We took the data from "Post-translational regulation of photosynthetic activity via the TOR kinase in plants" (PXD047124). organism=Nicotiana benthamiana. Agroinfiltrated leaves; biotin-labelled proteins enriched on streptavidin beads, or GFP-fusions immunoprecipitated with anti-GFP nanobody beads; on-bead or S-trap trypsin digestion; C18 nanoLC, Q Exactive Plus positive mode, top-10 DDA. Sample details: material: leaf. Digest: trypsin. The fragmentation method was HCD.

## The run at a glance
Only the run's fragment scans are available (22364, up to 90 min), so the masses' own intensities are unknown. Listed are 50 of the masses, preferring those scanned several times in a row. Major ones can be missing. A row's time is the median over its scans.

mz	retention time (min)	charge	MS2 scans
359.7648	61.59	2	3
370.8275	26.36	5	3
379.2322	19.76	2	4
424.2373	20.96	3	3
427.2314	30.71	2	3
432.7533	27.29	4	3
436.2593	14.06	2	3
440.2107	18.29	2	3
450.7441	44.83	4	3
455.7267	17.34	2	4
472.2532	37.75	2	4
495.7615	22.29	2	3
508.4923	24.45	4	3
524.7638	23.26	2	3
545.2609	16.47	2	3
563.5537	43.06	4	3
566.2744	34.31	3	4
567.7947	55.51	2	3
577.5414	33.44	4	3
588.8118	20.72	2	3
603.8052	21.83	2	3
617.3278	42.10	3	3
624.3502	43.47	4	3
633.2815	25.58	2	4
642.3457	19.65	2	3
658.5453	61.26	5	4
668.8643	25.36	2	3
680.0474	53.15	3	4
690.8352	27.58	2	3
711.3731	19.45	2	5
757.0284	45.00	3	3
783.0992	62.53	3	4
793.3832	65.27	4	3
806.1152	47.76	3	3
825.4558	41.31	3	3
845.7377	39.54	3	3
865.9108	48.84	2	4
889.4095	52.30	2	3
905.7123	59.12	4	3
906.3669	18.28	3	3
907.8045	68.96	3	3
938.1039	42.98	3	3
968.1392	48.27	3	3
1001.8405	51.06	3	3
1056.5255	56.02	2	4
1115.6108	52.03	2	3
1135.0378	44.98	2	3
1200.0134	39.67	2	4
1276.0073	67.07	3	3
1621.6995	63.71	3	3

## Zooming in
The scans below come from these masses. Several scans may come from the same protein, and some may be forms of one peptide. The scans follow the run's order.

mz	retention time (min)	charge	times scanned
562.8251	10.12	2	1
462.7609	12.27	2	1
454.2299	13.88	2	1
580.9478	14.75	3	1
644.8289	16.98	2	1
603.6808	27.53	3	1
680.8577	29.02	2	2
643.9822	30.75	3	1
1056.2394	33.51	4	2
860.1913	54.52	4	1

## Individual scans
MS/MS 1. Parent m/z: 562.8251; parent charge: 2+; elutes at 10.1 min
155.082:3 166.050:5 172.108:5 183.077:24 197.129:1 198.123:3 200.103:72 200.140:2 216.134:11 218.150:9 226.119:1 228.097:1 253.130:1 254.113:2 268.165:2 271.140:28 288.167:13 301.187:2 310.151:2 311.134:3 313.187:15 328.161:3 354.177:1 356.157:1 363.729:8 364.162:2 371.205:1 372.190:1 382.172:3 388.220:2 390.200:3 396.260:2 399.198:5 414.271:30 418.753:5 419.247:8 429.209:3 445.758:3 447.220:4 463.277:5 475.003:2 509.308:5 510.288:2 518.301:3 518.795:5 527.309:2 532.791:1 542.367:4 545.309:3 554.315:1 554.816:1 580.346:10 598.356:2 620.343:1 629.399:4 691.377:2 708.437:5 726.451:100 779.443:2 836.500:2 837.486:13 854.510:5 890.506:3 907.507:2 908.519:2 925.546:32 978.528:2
Sequence: AQAQP(ox)AKPVAK (toss-up)
From: Plasminogen activator inhibitor 1 RNA-binding protein-like (LOC104217876, A0A1U7VJK4, Nicotiana sylvestris), if the peptide is right
Annotation:
m/z 726.451: y7
m/z 200.103: b2
m/z 925.546: y9
m/z 414.271: y4
m/z 271.140: b3
m/z 183.077: b2-17
m/z 313.187: P(ox)AK internal
m/z 837.486: y8-17
m/z 580.346: P(ox)AKPVA internal
m/z 218.150: y2
m/z 419.247: y8-17^2+
m/z 363.729: y7^2+
m/z 518.795: y10-17^2+
m/z 509.308: P(ox)AKPV internal
m/z 399.198: b4
m/z 854.510: y8
m/z 463.277: y9^2+
m/z 172.108: a2
m/z 542.367: y5
m/z 328.161: QAQ internal
m/z 382.172: b4-17
m/z 254.113: b3-17
m/z 268.165: PVA internal
m/z 527.309: y10^2+
m/z 908.519: y9-17
m/z 396.260: y4-18
m/z 978.528: b10
m/z 907.507: b9
m/z 200.140: y2-18
m/z 371.205: a4
m/z 197.129: PV internal
m/z 253.130: b3-18
m/z 554.816: p-17^2+ 13C
m/z 554.315: p-17^2+

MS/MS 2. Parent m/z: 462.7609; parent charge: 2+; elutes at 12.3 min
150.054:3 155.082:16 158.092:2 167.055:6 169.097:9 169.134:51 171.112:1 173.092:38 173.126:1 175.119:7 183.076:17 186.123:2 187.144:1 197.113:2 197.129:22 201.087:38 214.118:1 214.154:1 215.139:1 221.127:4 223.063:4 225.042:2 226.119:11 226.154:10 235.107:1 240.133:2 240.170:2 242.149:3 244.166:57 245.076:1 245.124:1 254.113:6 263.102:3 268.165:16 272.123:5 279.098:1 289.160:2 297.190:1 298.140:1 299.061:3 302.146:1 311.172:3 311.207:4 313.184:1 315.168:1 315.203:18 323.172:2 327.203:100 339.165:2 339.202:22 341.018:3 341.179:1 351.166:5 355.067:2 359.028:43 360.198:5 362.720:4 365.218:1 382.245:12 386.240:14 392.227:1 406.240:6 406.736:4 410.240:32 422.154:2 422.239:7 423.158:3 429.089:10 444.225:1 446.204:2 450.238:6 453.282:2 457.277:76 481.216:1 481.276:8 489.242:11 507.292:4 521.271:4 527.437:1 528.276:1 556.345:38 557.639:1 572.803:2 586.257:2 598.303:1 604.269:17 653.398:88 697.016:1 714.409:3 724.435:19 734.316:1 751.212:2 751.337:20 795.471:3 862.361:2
Sequence: EAAPVAAAPK (near certain)
From: Plasminogen activator inhibitor 1 RNA-binding protein-like (LOC104217876, A0A1U7VJK4, Nicotiana sylvestris)
Annotation:
m/z 327.203: y7^2+
m/z 653.398: y7
m/z 457.277: y5
m/z 244.166: y2
m/z 169.134: PV-28 internal
m/z 173.092: a2
m/z 556.345: y6
m/z 201.087: b2
m/z 410.240: PVAAA internal
m/z 197.129: PV internal
m/z 339.202: AAPV internal
m/z 724.435: y8
m/z 315.203: y3
m/z 183.076: b2-18
m/z 268.165: APV internal
m/z 386.240: y4
m/z 226.154: y2-18
m/z 169.097: AP internal
m/z 254.113: b3-18
m/z 450.238: b5-18
m/z 351.166: b4-18
m/z 272.123: b3
m/z 507.292: PVAAAP internal
m/z 362.720: y8^2+
m/z 521.271: b6-18
m/z 242.149: VAA internal
m/z 311.172: AAAP internal
m/z 795.471: y9
m/z 240.133: AAP internal
m/z 297.190: y3-18
m/z 313.184: VAAA internal
m/z 214.118: AAA internal
m/z 171.112: VA internal

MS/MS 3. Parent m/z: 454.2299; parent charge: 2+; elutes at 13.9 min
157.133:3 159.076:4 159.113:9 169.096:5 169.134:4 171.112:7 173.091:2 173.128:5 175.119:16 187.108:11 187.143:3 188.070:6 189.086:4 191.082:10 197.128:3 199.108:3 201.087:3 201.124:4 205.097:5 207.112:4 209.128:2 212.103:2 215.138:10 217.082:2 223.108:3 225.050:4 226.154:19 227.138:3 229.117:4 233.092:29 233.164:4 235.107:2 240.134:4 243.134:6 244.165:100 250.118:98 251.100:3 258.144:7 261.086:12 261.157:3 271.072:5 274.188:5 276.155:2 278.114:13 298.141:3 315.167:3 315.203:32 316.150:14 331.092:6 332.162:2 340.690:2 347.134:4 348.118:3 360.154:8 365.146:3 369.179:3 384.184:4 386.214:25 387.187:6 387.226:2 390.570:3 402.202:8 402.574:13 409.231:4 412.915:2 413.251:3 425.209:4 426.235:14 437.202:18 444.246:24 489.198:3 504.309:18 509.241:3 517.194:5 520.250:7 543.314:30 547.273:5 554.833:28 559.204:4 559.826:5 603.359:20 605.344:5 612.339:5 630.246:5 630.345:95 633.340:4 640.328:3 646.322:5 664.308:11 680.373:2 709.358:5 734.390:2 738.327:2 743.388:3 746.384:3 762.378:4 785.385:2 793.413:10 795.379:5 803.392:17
Sequence: NYSVEAPK (near certain)
From: Plasminogen activator inhibitor 1 RNA-binding protein-like (LOC104217876, A0A1U7VJK4, Nicotiana sylvestris)
Annotation:
m/z 244.165: y2
m/z 250.118: a2
m/z 630.345: y6
m/z 315.203: y3
m/z 543.314: y5
m/z 444.246: y4
m/z 226.154: y2-18
m/z 426.235: y4-18
m/z 316.150: SVE internal
m/z 278.114: b2
m/z 261.086: b2-17
m/z 187.108: SV internal
m/z 793.413: y7
m/z 159.113: SV-28 internal
m/z 387.187: SVEA internal
m/z 612.339: y6-18
m/z 169.096: AP internal
m/z 347.134: b3-18
m/z 201.124: VE-28 internal
m/z 229.117: VE internal
m/z 201.087: EA internal
m/z 348.118: b3-17
m/z 365.146: b3
m/z 298.141: EAP internal
m/z 227.138: y2-17
m/z 173.091: EA-28 internal

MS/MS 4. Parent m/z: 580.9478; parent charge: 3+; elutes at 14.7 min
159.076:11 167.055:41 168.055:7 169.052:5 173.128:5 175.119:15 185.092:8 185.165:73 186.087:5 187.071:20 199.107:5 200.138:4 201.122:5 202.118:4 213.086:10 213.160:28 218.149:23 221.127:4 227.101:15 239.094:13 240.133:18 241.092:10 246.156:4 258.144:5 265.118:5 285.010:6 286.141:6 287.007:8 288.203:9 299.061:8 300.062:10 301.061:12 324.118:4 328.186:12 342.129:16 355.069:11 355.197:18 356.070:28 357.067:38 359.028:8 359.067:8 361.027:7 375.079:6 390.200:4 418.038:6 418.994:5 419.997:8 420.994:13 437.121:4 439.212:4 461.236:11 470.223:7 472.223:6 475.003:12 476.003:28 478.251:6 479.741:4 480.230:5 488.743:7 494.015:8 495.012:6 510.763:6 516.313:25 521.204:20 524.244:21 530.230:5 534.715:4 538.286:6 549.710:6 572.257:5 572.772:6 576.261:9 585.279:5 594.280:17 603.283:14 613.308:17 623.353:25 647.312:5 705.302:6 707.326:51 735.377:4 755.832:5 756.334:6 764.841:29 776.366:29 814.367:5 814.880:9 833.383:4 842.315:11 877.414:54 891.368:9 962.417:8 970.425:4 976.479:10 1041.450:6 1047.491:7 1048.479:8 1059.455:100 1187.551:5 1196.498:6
Sequence: IVDPEKPAGEEDAGDAK (near certain)
From: Plasminogen activator inhibitor 1 RNA-binding protein-like (LOC104217876, A0A1U7VJK4, Nicotiana sylvestris)
Annotation:
m/z 1059.455: y11
m/z 185.165: a2
m/z 707.326: y14^2+
m/z 764.841: y15^2+
m/z 213.160: b2
m/z 218.149: y2
m/z 355.197: PEK internal
m/z 594.280: y12^2+
m/z 342.129: DPE internal
m/z 328.186: b3
m/z 461.236: y5
m/z 891.368: y9
m/z 576.261: y6
m/z 470.223: DPEK internal
m/z 1041.450: y11-18
m/z 756.334: y15-17^2+
m/z 705.302: y7
m/z 1187.551: y12
m/z 530.230: y11^2+
m/z 814.367: y16^2+
m/z 585.279: y12-18^2+
m/z 755.832: y15-18^2+
m/z 201.122: y2-17
m/z 390.200: y4
m/z 324.118: DPE-18 internal
m/z 200.138: y2-18

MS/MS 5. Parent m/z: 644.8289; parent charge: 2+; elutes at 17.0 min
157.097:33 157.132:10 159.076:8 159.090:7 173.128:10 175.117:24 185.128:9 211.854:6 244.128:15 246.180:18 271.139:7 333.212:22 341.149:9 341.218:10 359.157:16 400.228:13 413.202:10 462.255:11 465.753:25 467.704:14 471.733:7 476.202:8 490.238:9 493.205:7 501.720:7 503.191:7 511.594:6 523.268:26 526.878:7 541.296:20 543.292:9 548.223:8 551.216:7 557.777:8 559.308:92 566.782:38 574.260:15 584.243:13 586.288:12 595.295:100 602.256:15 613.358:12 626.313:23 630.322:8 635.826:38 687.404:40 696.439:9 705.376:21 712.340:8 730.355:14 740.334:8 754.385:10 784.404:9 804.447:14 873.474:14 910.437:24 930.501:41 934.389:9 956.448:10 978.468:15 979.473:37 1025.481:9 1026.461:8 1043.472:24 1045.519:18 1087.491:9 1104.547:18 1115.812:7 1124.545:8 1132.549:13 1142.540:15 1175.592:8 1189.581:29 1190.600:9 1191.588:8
Sequence: VGSDGWKPESVK (near certain)
From: Uncharacterized protein LOC104239032 (LOC104239032, A0A1U7XQH3, Nicotiana sylvestris)
Annotation:
m/z 595.295: y11^2+
m/z 559.308: y5
m/z 930.501: y8
m/z 687.404: y6
m/z 566.782: y10^2+
m/z 635.826: p-18^2+
m/z 157.097: b2
m/z 1189.581: y11
m/z 523.268: y9^2+
m/z 465.753: y8^2+
m/z 1043.472: b10
m/z 333.212: y3
m/z 541.296: y5-18
m/z 1045.519: y9
m/z 246.180: y2
m/z 359.157: b4
m/z 574.260: a6
m/z 1142.540: b11
m/z 244.128: b3
m/z 602.256: b6
m/z 873.474: y7
m/z 730.355: b7
m/z 584.243: b6-18
m/z 1132.549: y10
m/z 586.288: y11-18^2+
m/z 462.255: y4
m/z 956.448: b9
m/z 413.202: PESV internal
m/z 1025.481: b10-18
m/z 341.149: b4-18
m/z 1026.461: b10-17
m/z 1124.545: b11-18
m/z 557.777: y10-18^2+
m/z 712.340: b7-18
m/z 159.090: immonium W

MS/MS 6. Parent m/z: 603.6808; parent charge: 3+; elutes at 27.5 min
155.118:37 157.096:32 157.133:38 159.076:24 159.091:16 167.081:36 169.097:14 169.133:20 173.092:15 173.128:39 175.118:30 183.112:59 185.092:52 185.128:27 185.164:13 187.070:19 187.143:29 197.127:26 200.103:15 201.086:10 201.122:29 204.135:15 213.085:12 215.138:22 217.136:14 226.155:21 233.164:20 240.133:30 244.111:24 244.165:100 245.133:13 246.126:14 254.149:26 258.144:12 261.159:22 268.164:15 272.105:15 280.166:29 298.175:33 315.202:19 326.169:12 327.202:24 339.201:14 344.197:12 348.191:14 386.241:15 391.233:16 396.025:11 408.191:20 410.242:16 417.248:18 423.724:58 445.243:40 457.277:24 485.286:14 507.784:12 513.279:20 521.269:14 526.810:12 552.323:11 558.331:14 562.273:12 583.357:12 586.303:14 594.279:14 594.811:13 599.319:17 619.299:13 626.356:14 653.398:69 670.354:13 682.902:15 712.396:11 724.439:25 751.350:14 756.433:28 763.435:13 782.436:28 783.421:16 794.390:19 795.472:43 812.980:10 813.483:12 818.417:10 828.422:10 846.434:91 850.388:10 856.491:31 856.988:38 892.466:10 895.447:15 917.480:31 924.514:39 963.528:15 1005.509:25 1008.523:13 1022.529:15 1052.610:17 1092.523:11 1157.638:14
Against scan 2, the neutral mass is about 884.51 Da heavier. The peaks in common include that scan's y2, y3, y4, y5, y7, y7^2+, y8 and y9.
Sequence: PSLFIAQKEAAPVAAAPK (near certain)
From: Plasminogen activator inhibitor 1 RNA-binding protein-like (LOC104217876, A0A1U7VJK4, Nicotiana sylvestris)
Annotation:
m/z 244.165: y2
m/z 653.398: y7
m/z 185.092: b2
m/z 795.472: y9
m/z 445.243: b4
m/z 924.514: y10
m/z 856.988: y17^2+ 13C
m/z 167.081: b2-18
m/z 298.175: b3
m/z 157.096: a2
m/z 856.491: y17^2+
m/z 240.133: AAP internal
m/z 280.166: b3-18
m/z 756.433: y15^2+
m/z 724.439: y8
m/z 457.277: y5
m/z 327.202: y7^2+
m/z 226.155: y2-18
m/z 315.202: y3
m/z 417.248: a4
m/z 1052.610: y11
m/z 410.242: PVAAA internal
m/z 268.164: APV internal
m/z 682.902: y14^2+
m/z 386.241: y4
m/z 626.356: y13^2+
m/z 558.331: b5
m/z 339.201: AAPV internal
m/z 348.191: SLF internal
m/z 507.784: b9^2+
m/z 813.483: y16^2+ 13C
m/z 526.810: y11^2+
m/z 712.396: b14^2+
m/z 812.980: y16^2+

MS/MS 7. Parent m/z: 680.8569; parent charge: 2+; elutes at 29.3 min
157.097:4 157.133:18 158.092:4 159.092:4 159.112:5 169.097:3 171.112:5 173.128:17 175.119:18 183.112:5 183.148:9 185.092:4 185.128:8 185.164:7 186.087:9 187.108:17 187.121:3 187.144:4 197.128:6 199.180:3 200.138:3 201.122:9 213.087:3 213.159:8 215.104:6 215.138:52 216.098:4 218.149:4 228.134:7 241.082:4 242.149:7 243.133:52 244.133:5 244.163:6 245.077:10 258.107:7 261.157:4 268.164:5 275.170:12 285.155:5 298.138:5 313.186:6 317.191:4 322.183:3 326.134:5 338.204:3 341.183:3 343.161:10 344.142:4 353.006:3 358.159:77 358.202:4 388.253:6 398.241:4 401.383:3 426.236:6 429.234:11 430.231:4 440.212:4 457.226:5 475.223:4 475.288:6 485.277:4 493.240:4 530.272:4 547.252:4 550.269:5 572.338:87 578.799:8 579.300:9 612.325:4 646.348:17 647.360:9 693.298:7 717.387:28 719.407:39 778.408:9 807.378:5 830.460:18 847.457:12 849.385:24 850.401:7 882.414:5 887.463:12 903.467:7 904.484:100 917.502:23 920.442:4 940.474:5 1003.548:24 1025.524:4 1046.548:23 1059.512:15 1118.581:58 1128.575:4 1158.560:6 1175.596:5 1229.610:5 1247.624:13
Sequence: IEDVGQFPSLGAK (near certain)
From: Plasminogen activator inhibitor 1 RNA-binding protein-like (LOC104217876, A0A1U7VJK4, Nicotiana sylvestris)
Annotation:
m/z 904.484: y9
m/z 572.338: y6
m/z 358.159: b3
m/z 1118.581: y11
m/z 215.138: a2
m/z 243.133: b2
m/z 719.407: y7
m/z 1003.548: y10
m/z 187.108: DV-28 internal
m/z 1247.624: y12
m/z 847.457: y8
m/z 275.170: y3
m/z 887.463: y9-17
m/z 429.234: a4
m/z 245.077: ED internal
m/z 201.122: y2-17
m/z 186.087: GQ internal
m/z 242.149: LGA internal
m/z 388.253: y4
m/z 215.104: DV internal
m/z 426.236: PSLGA internal
m/z 475.288: y5
m/z 326.134: EDV-18 internal
m/z 457.226: b4
m/z 1229.610: y12-18
m/z 285.155: VGQ internal
m/z 171.112: LG internal
m/z 157.097: VG internal
m/z 158.092: GQ-28 internal
m/z 218.149: y2
m/z 185.092: PS internal
m/z 344.142: EDV internal
m/z 200.138: y2-18

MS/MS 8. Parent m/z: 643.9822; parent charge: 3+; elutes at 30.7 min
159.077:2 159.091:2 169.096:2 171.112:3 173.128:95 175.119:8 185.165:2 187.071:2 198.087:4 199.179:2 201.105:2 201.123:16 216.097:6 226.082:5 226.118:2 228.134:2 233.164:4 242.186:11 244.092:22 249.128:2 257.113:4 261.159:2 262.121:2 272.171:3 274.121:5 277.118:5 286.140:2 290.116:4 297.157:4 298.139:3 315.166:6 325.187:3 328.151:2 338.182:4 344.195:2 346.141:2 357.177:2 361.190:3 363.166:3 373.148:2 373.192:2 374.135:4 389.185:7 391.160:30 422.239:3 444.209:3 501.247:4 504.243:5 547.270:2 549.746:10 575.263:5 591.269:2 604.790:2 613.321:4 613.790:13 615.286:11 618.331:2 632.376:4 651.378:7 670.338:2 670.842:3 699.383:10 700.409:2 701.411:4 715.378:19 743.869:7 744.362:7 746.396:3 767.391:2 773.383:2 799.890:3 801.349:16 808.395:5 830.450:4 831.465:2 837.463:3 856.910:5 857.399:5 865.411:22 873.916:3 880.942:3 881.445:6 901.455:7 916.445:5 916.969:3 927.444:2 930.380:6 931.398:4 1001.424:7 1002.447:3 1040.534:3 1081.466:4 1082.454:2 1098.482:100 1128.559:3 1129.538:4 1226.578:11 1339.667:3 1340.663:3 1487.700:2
Sequence: SINEFLKPAEGENYYR (near certain)
From: Plasminogen activator inhibitor 1 RNA-binding protein-like (LOC104217876, A0A1U7VJK4, Nicotiana sylvestris)
Annotation:
m/z 1098.482: y9
m/z 173.128: a2
m/z 391.160: NEF internal
m/z 244.092: NE internal
m/z 865.411: y14^2+
m/z 201.123: b2
m/z 801.349: y6
m/z 613.790: y10^2+
m/z 1226.578: y10
m/z 242.186: LK internal
m/z 615.286: y4
m/z 549.746: y9^2+
m/z 175.119: y1
m/z 1001.424: y8
m/z 743.869: y12^2+
m/z 216.097: NE-28 internal
m/z 930.380: y7
m/z 315.166: b3
m/z 504.243: INEF internal
m/z 856.910: y14-17^2+
m/z 808.395: y13^2+
m/z 226.082: NE-18 internal
m/z 277.118: EF internal
m/z 338.182: y2
m/z 1081.466: y9-17
m/z 297.157: b3-18
m/z 501.247: y3
m/z 233.164: FL-28 internal
m/z 298.139: b3-17
m/z 1340.663: y11 13C
m/z 1339.667: y11
m/z 444.209: b4
m/z 670.842: y11^2+ 13C
m/z 373.148: NEF-18 internal
m/z 261.159: FL internal
m/z 228.134: IN internal
m/z 604.790: y10-18^2+
m/z 670.338: y11^2+
m/z 187.071: EG internal
m/z 159.077: EG-28 internal
m/z 169.096: PA internal
m/z 591.269: b5
m/z 357.177: INE internal

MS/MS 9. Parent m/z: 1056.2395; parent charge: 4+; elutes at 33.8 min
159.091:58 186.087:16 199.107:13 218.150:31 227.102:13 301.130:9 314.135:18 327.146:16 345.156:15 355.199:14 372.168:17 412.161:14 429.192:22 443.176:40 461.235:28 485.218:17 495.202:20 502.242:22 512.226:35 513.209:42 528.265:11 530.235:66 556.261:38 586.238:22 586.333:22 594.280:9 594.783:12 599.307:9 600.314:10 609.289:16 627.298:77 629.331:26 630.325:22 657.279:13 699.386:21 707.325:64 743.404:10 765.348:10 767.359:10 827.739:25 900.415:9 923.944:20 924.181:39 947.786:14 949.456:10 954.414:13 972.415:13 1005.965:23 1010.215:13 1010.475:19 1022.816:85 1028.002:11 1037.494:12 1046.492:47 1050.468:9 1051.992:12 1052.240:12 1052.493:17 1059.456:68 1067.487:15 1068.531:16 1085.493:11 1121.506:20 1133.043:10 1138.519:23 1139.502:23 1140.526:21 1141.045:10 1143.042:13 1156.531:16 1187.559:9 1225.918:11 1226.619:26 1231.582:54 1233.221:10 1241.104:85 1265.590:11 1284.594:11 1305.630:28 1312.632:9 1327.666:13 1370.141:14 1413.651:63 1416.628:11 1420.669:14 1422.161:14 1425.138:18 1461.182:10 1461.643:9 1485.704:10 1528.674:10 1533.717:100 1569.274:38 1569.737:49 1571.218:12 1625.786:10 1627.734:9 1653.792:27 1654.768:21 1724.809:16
Relative to scan 4, this peptide measures about 2481.11 Da heavier. Recurring here: scan 4's y2, y5, y11, y12, y12^2+ and y14^2+.
Sequence: ANWGTPTDEIAPETEEPVTEGEKIVDPEKPAGEEDAGDAK (near certain)
From: Plasminogen activator inhibitor 1 RNA-binding protein-like (LOC104217876, A0A1U7VJK4, Nicotiana sylvestris)
Annotation:
m/z 1533.717: y29^2+
m/z 1241.104: y24^2+
m/z 1022.816: y29^3+
m/z 627.298: b6
m/z 1059.456: y11
m/z 530.235: b5
m/z 707.325: y14^2+
m/z 1413.651: y14
m/z 159.091: immonium W
m/z 1231.582: y35^3+
m/z 1046.492: y30^3+
m/z 513.209: b5-17
m/z 443.176: PTDE internal
m/z 556.261: PTDEI internal
m/z 512.226: b5-18
m/z 218.150: y2
m/z 1305.630: y25^2+
m/z 461.235: y5
m/z 827.739: y24^3+
m/z 1139.502: b11-17
m/z 1138.519: b11-18
m/z 586.238: PETEE internal
m/z 502.242: a5
m/z 429.192: b4
m/z 314.135: PTD internal
m/z 1052.493: p-17^4+ 13C2
m/z 372.168: b3
m/z 327.146: WGT-18 internal
m/z 186.087: b2
m/z 609.289: b6-18
m/z 1156.531: b11
m/z 345.156: WGT internal
m/z 1067.487: b10-18
m/z 355.199: PEK internal
m/z 412.161: b4-17
m/z 1370.141: y26^2+
m/z 1420.669: y27^2+
m/z 227.102: PE internal
m/z 1143.042: y22^2+
m/z 199.107: TP internal
m/z 972.415: b9
m/z 1052.240: p-17^4+ 13C
m/z 1051.992: p-17^4+
m/z 594.783: y12^2+ 13C
m/z 1085.493: b10
m/z 1028.002: y20^2+
m/z 1625.786: y31^2+
m/z 1528.674: y15
m/z 1187.559: y12
m/z 1627.734: y16
m/z 301.130: NW internal
m/z 594.280: y12^2+

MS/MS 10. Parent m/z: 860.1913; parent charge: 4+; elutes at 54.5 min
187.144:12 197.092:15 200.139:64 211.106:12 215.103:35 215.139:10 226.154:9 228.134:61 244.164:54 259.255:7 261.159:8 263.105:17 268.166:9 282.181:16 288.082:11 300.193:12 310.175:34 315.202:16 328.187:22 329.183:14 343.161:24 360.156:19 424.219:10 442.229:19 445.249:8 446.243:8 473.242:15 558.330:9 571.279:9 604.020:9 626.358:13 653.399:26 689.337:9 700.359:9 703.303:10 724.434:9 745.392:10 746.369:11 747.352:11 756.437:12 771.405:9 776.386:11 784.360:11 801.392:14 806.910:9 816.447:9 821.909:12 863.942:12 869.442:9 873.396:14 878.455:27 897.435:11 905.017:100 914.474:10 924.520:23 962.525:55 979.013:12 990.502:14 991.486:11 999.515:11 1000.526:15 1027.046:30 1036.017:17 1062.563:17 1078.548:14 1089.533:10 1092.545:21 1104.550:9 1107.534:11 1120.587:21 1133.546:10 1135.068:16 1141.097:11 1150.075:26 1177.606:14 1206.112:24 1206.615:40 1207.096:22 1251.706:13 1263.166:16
Compared with scan 6, the neutral mass is about 1628.72 Da heavier. Shared peaks include that scan's y2, y3, y7, y8, y10, y13^2+ and y15^2+.
Sequence: (ac)-ATLNPFDLLGDDAEDPSLFIAQKEAAPVAAAPK (near certain)
From: Plasminogen activator inhibitor 1 RNA-binding protein-like (LOC104217876, A0A1U7VJK4, Nicotiana sylvestris)
Annotation:
m/z 905.017: y18^2+
m/z 200.139: LN-28 internal
m/z 228.134: LN internal
m/z 962.525: y19^2+
m/z 244.164: y2
m/z 1206.615: y24^2+ 13C
m/z 215.103: b2
m/z 310.175: b3-18
m/z 1027.046: y20^2+
m/z 653.399: y7
m/z 1206.112: y24^2+
m/z 924.520: y10
m/z 328.187: b3
m/z 360.156: PFD internal
m/z 442.229: b4
m/z 263.105: FD internal
m/z 1062.563: y21^2+
m/z 315.202: y3
m/z 197.092: b2-18
m/z 473.242: PFDL internal
m/z 801.392: b7
m/z 1177.606: y23^2+
m/z 329.183: TLN internal
m/z 626.358: y13^2+
m/z 1251.706: y13
m/z 187.144: TL-28 internal
m/z 300.193: a3
m/z 756.437: y15^2+
m/z 784.360: b7-17
m/z 288.082: GDD internal
m/z 897.435: b8-17
m/z 999.515: y29^3+
m/z 914.474: b8
m/z 215.139: TL internal
m/z 424.219: b4-18
m/z 724.434: y8
m/z 268.166: APV internal
m/z 558.330: PSLFI internal
m/z 226.154: y2-18
m/z 261.159: LF internal

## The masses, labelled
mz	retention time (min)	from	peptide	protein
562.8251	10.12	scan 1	AQAQP(ox)AKPVAK (uncertain)	Plasminogen activator inhibitor 1 RNA-binding protein-like (A0A1U7VJK4), if the peptide is right
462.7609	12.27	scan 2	EAAPVAAAPK	Plasminogen activator inhibitor 1 RNA-binding protein-like (A0A1U7VJK4)
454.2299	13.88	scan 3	NYSVEAPK	Plasminogen activator inhibitor 1 RNA-binding protein-like (A0A1U7VJK4)
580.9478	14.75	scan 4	IVDPEKPAGEEDAGDAK	Plasminogen activator inhibitor 1 RNA-binding protein-like (A0A1U7VJK4)
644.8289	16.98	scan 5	VGSDGWKPESVK	Uncharacterized protein LOC104239032 (A0A1U7XQH3)
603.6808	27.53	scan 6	PSLFIAQKEAAPVAAAPK	Plasminogen activator inhibitor 1 RNA-binding protein-like (A0A1U7VJK4)
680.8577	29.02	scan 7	IEDVGQFPSLGAK	Plasminogen activator inhibitor 1 RNA-binding protein-like (A0A1U7VJK4)
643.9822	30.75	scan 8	SINEFLKPAEGENYYR	Plasminogen activator inhibitor 1 RNA-binding protein-like (A0A1U7VJK4)
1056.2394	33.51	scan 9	ANWGTPTDEIAPETEEPVTEGEKIVDPEKPAGEEDAGDAK	Plasminogen activator inhibitor 1 RNA-binding protein-like (A0A1U7VJK4)
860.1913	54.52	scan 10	(ac)-ATLNPFDLLGDDAEDPSLFIAQKEAAPVAAAPK	Plasminogen activator inhibitor 1 RNA-binding protein-like (A0A1U7VJK4)

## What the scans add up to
- Scans 2, 3, 4, 6, 7, 8, 9 and 10: 8 peptides of Plasminogen activator inhibitor 1 RNA-binding protein-like (LOC104217876, A0A1U7VJK4, Nicotiana sylvestris). These scans cover residues 2-34, 182-221, 309-324 and 349-369 of its 369 residues. Scan 1 may belong here too.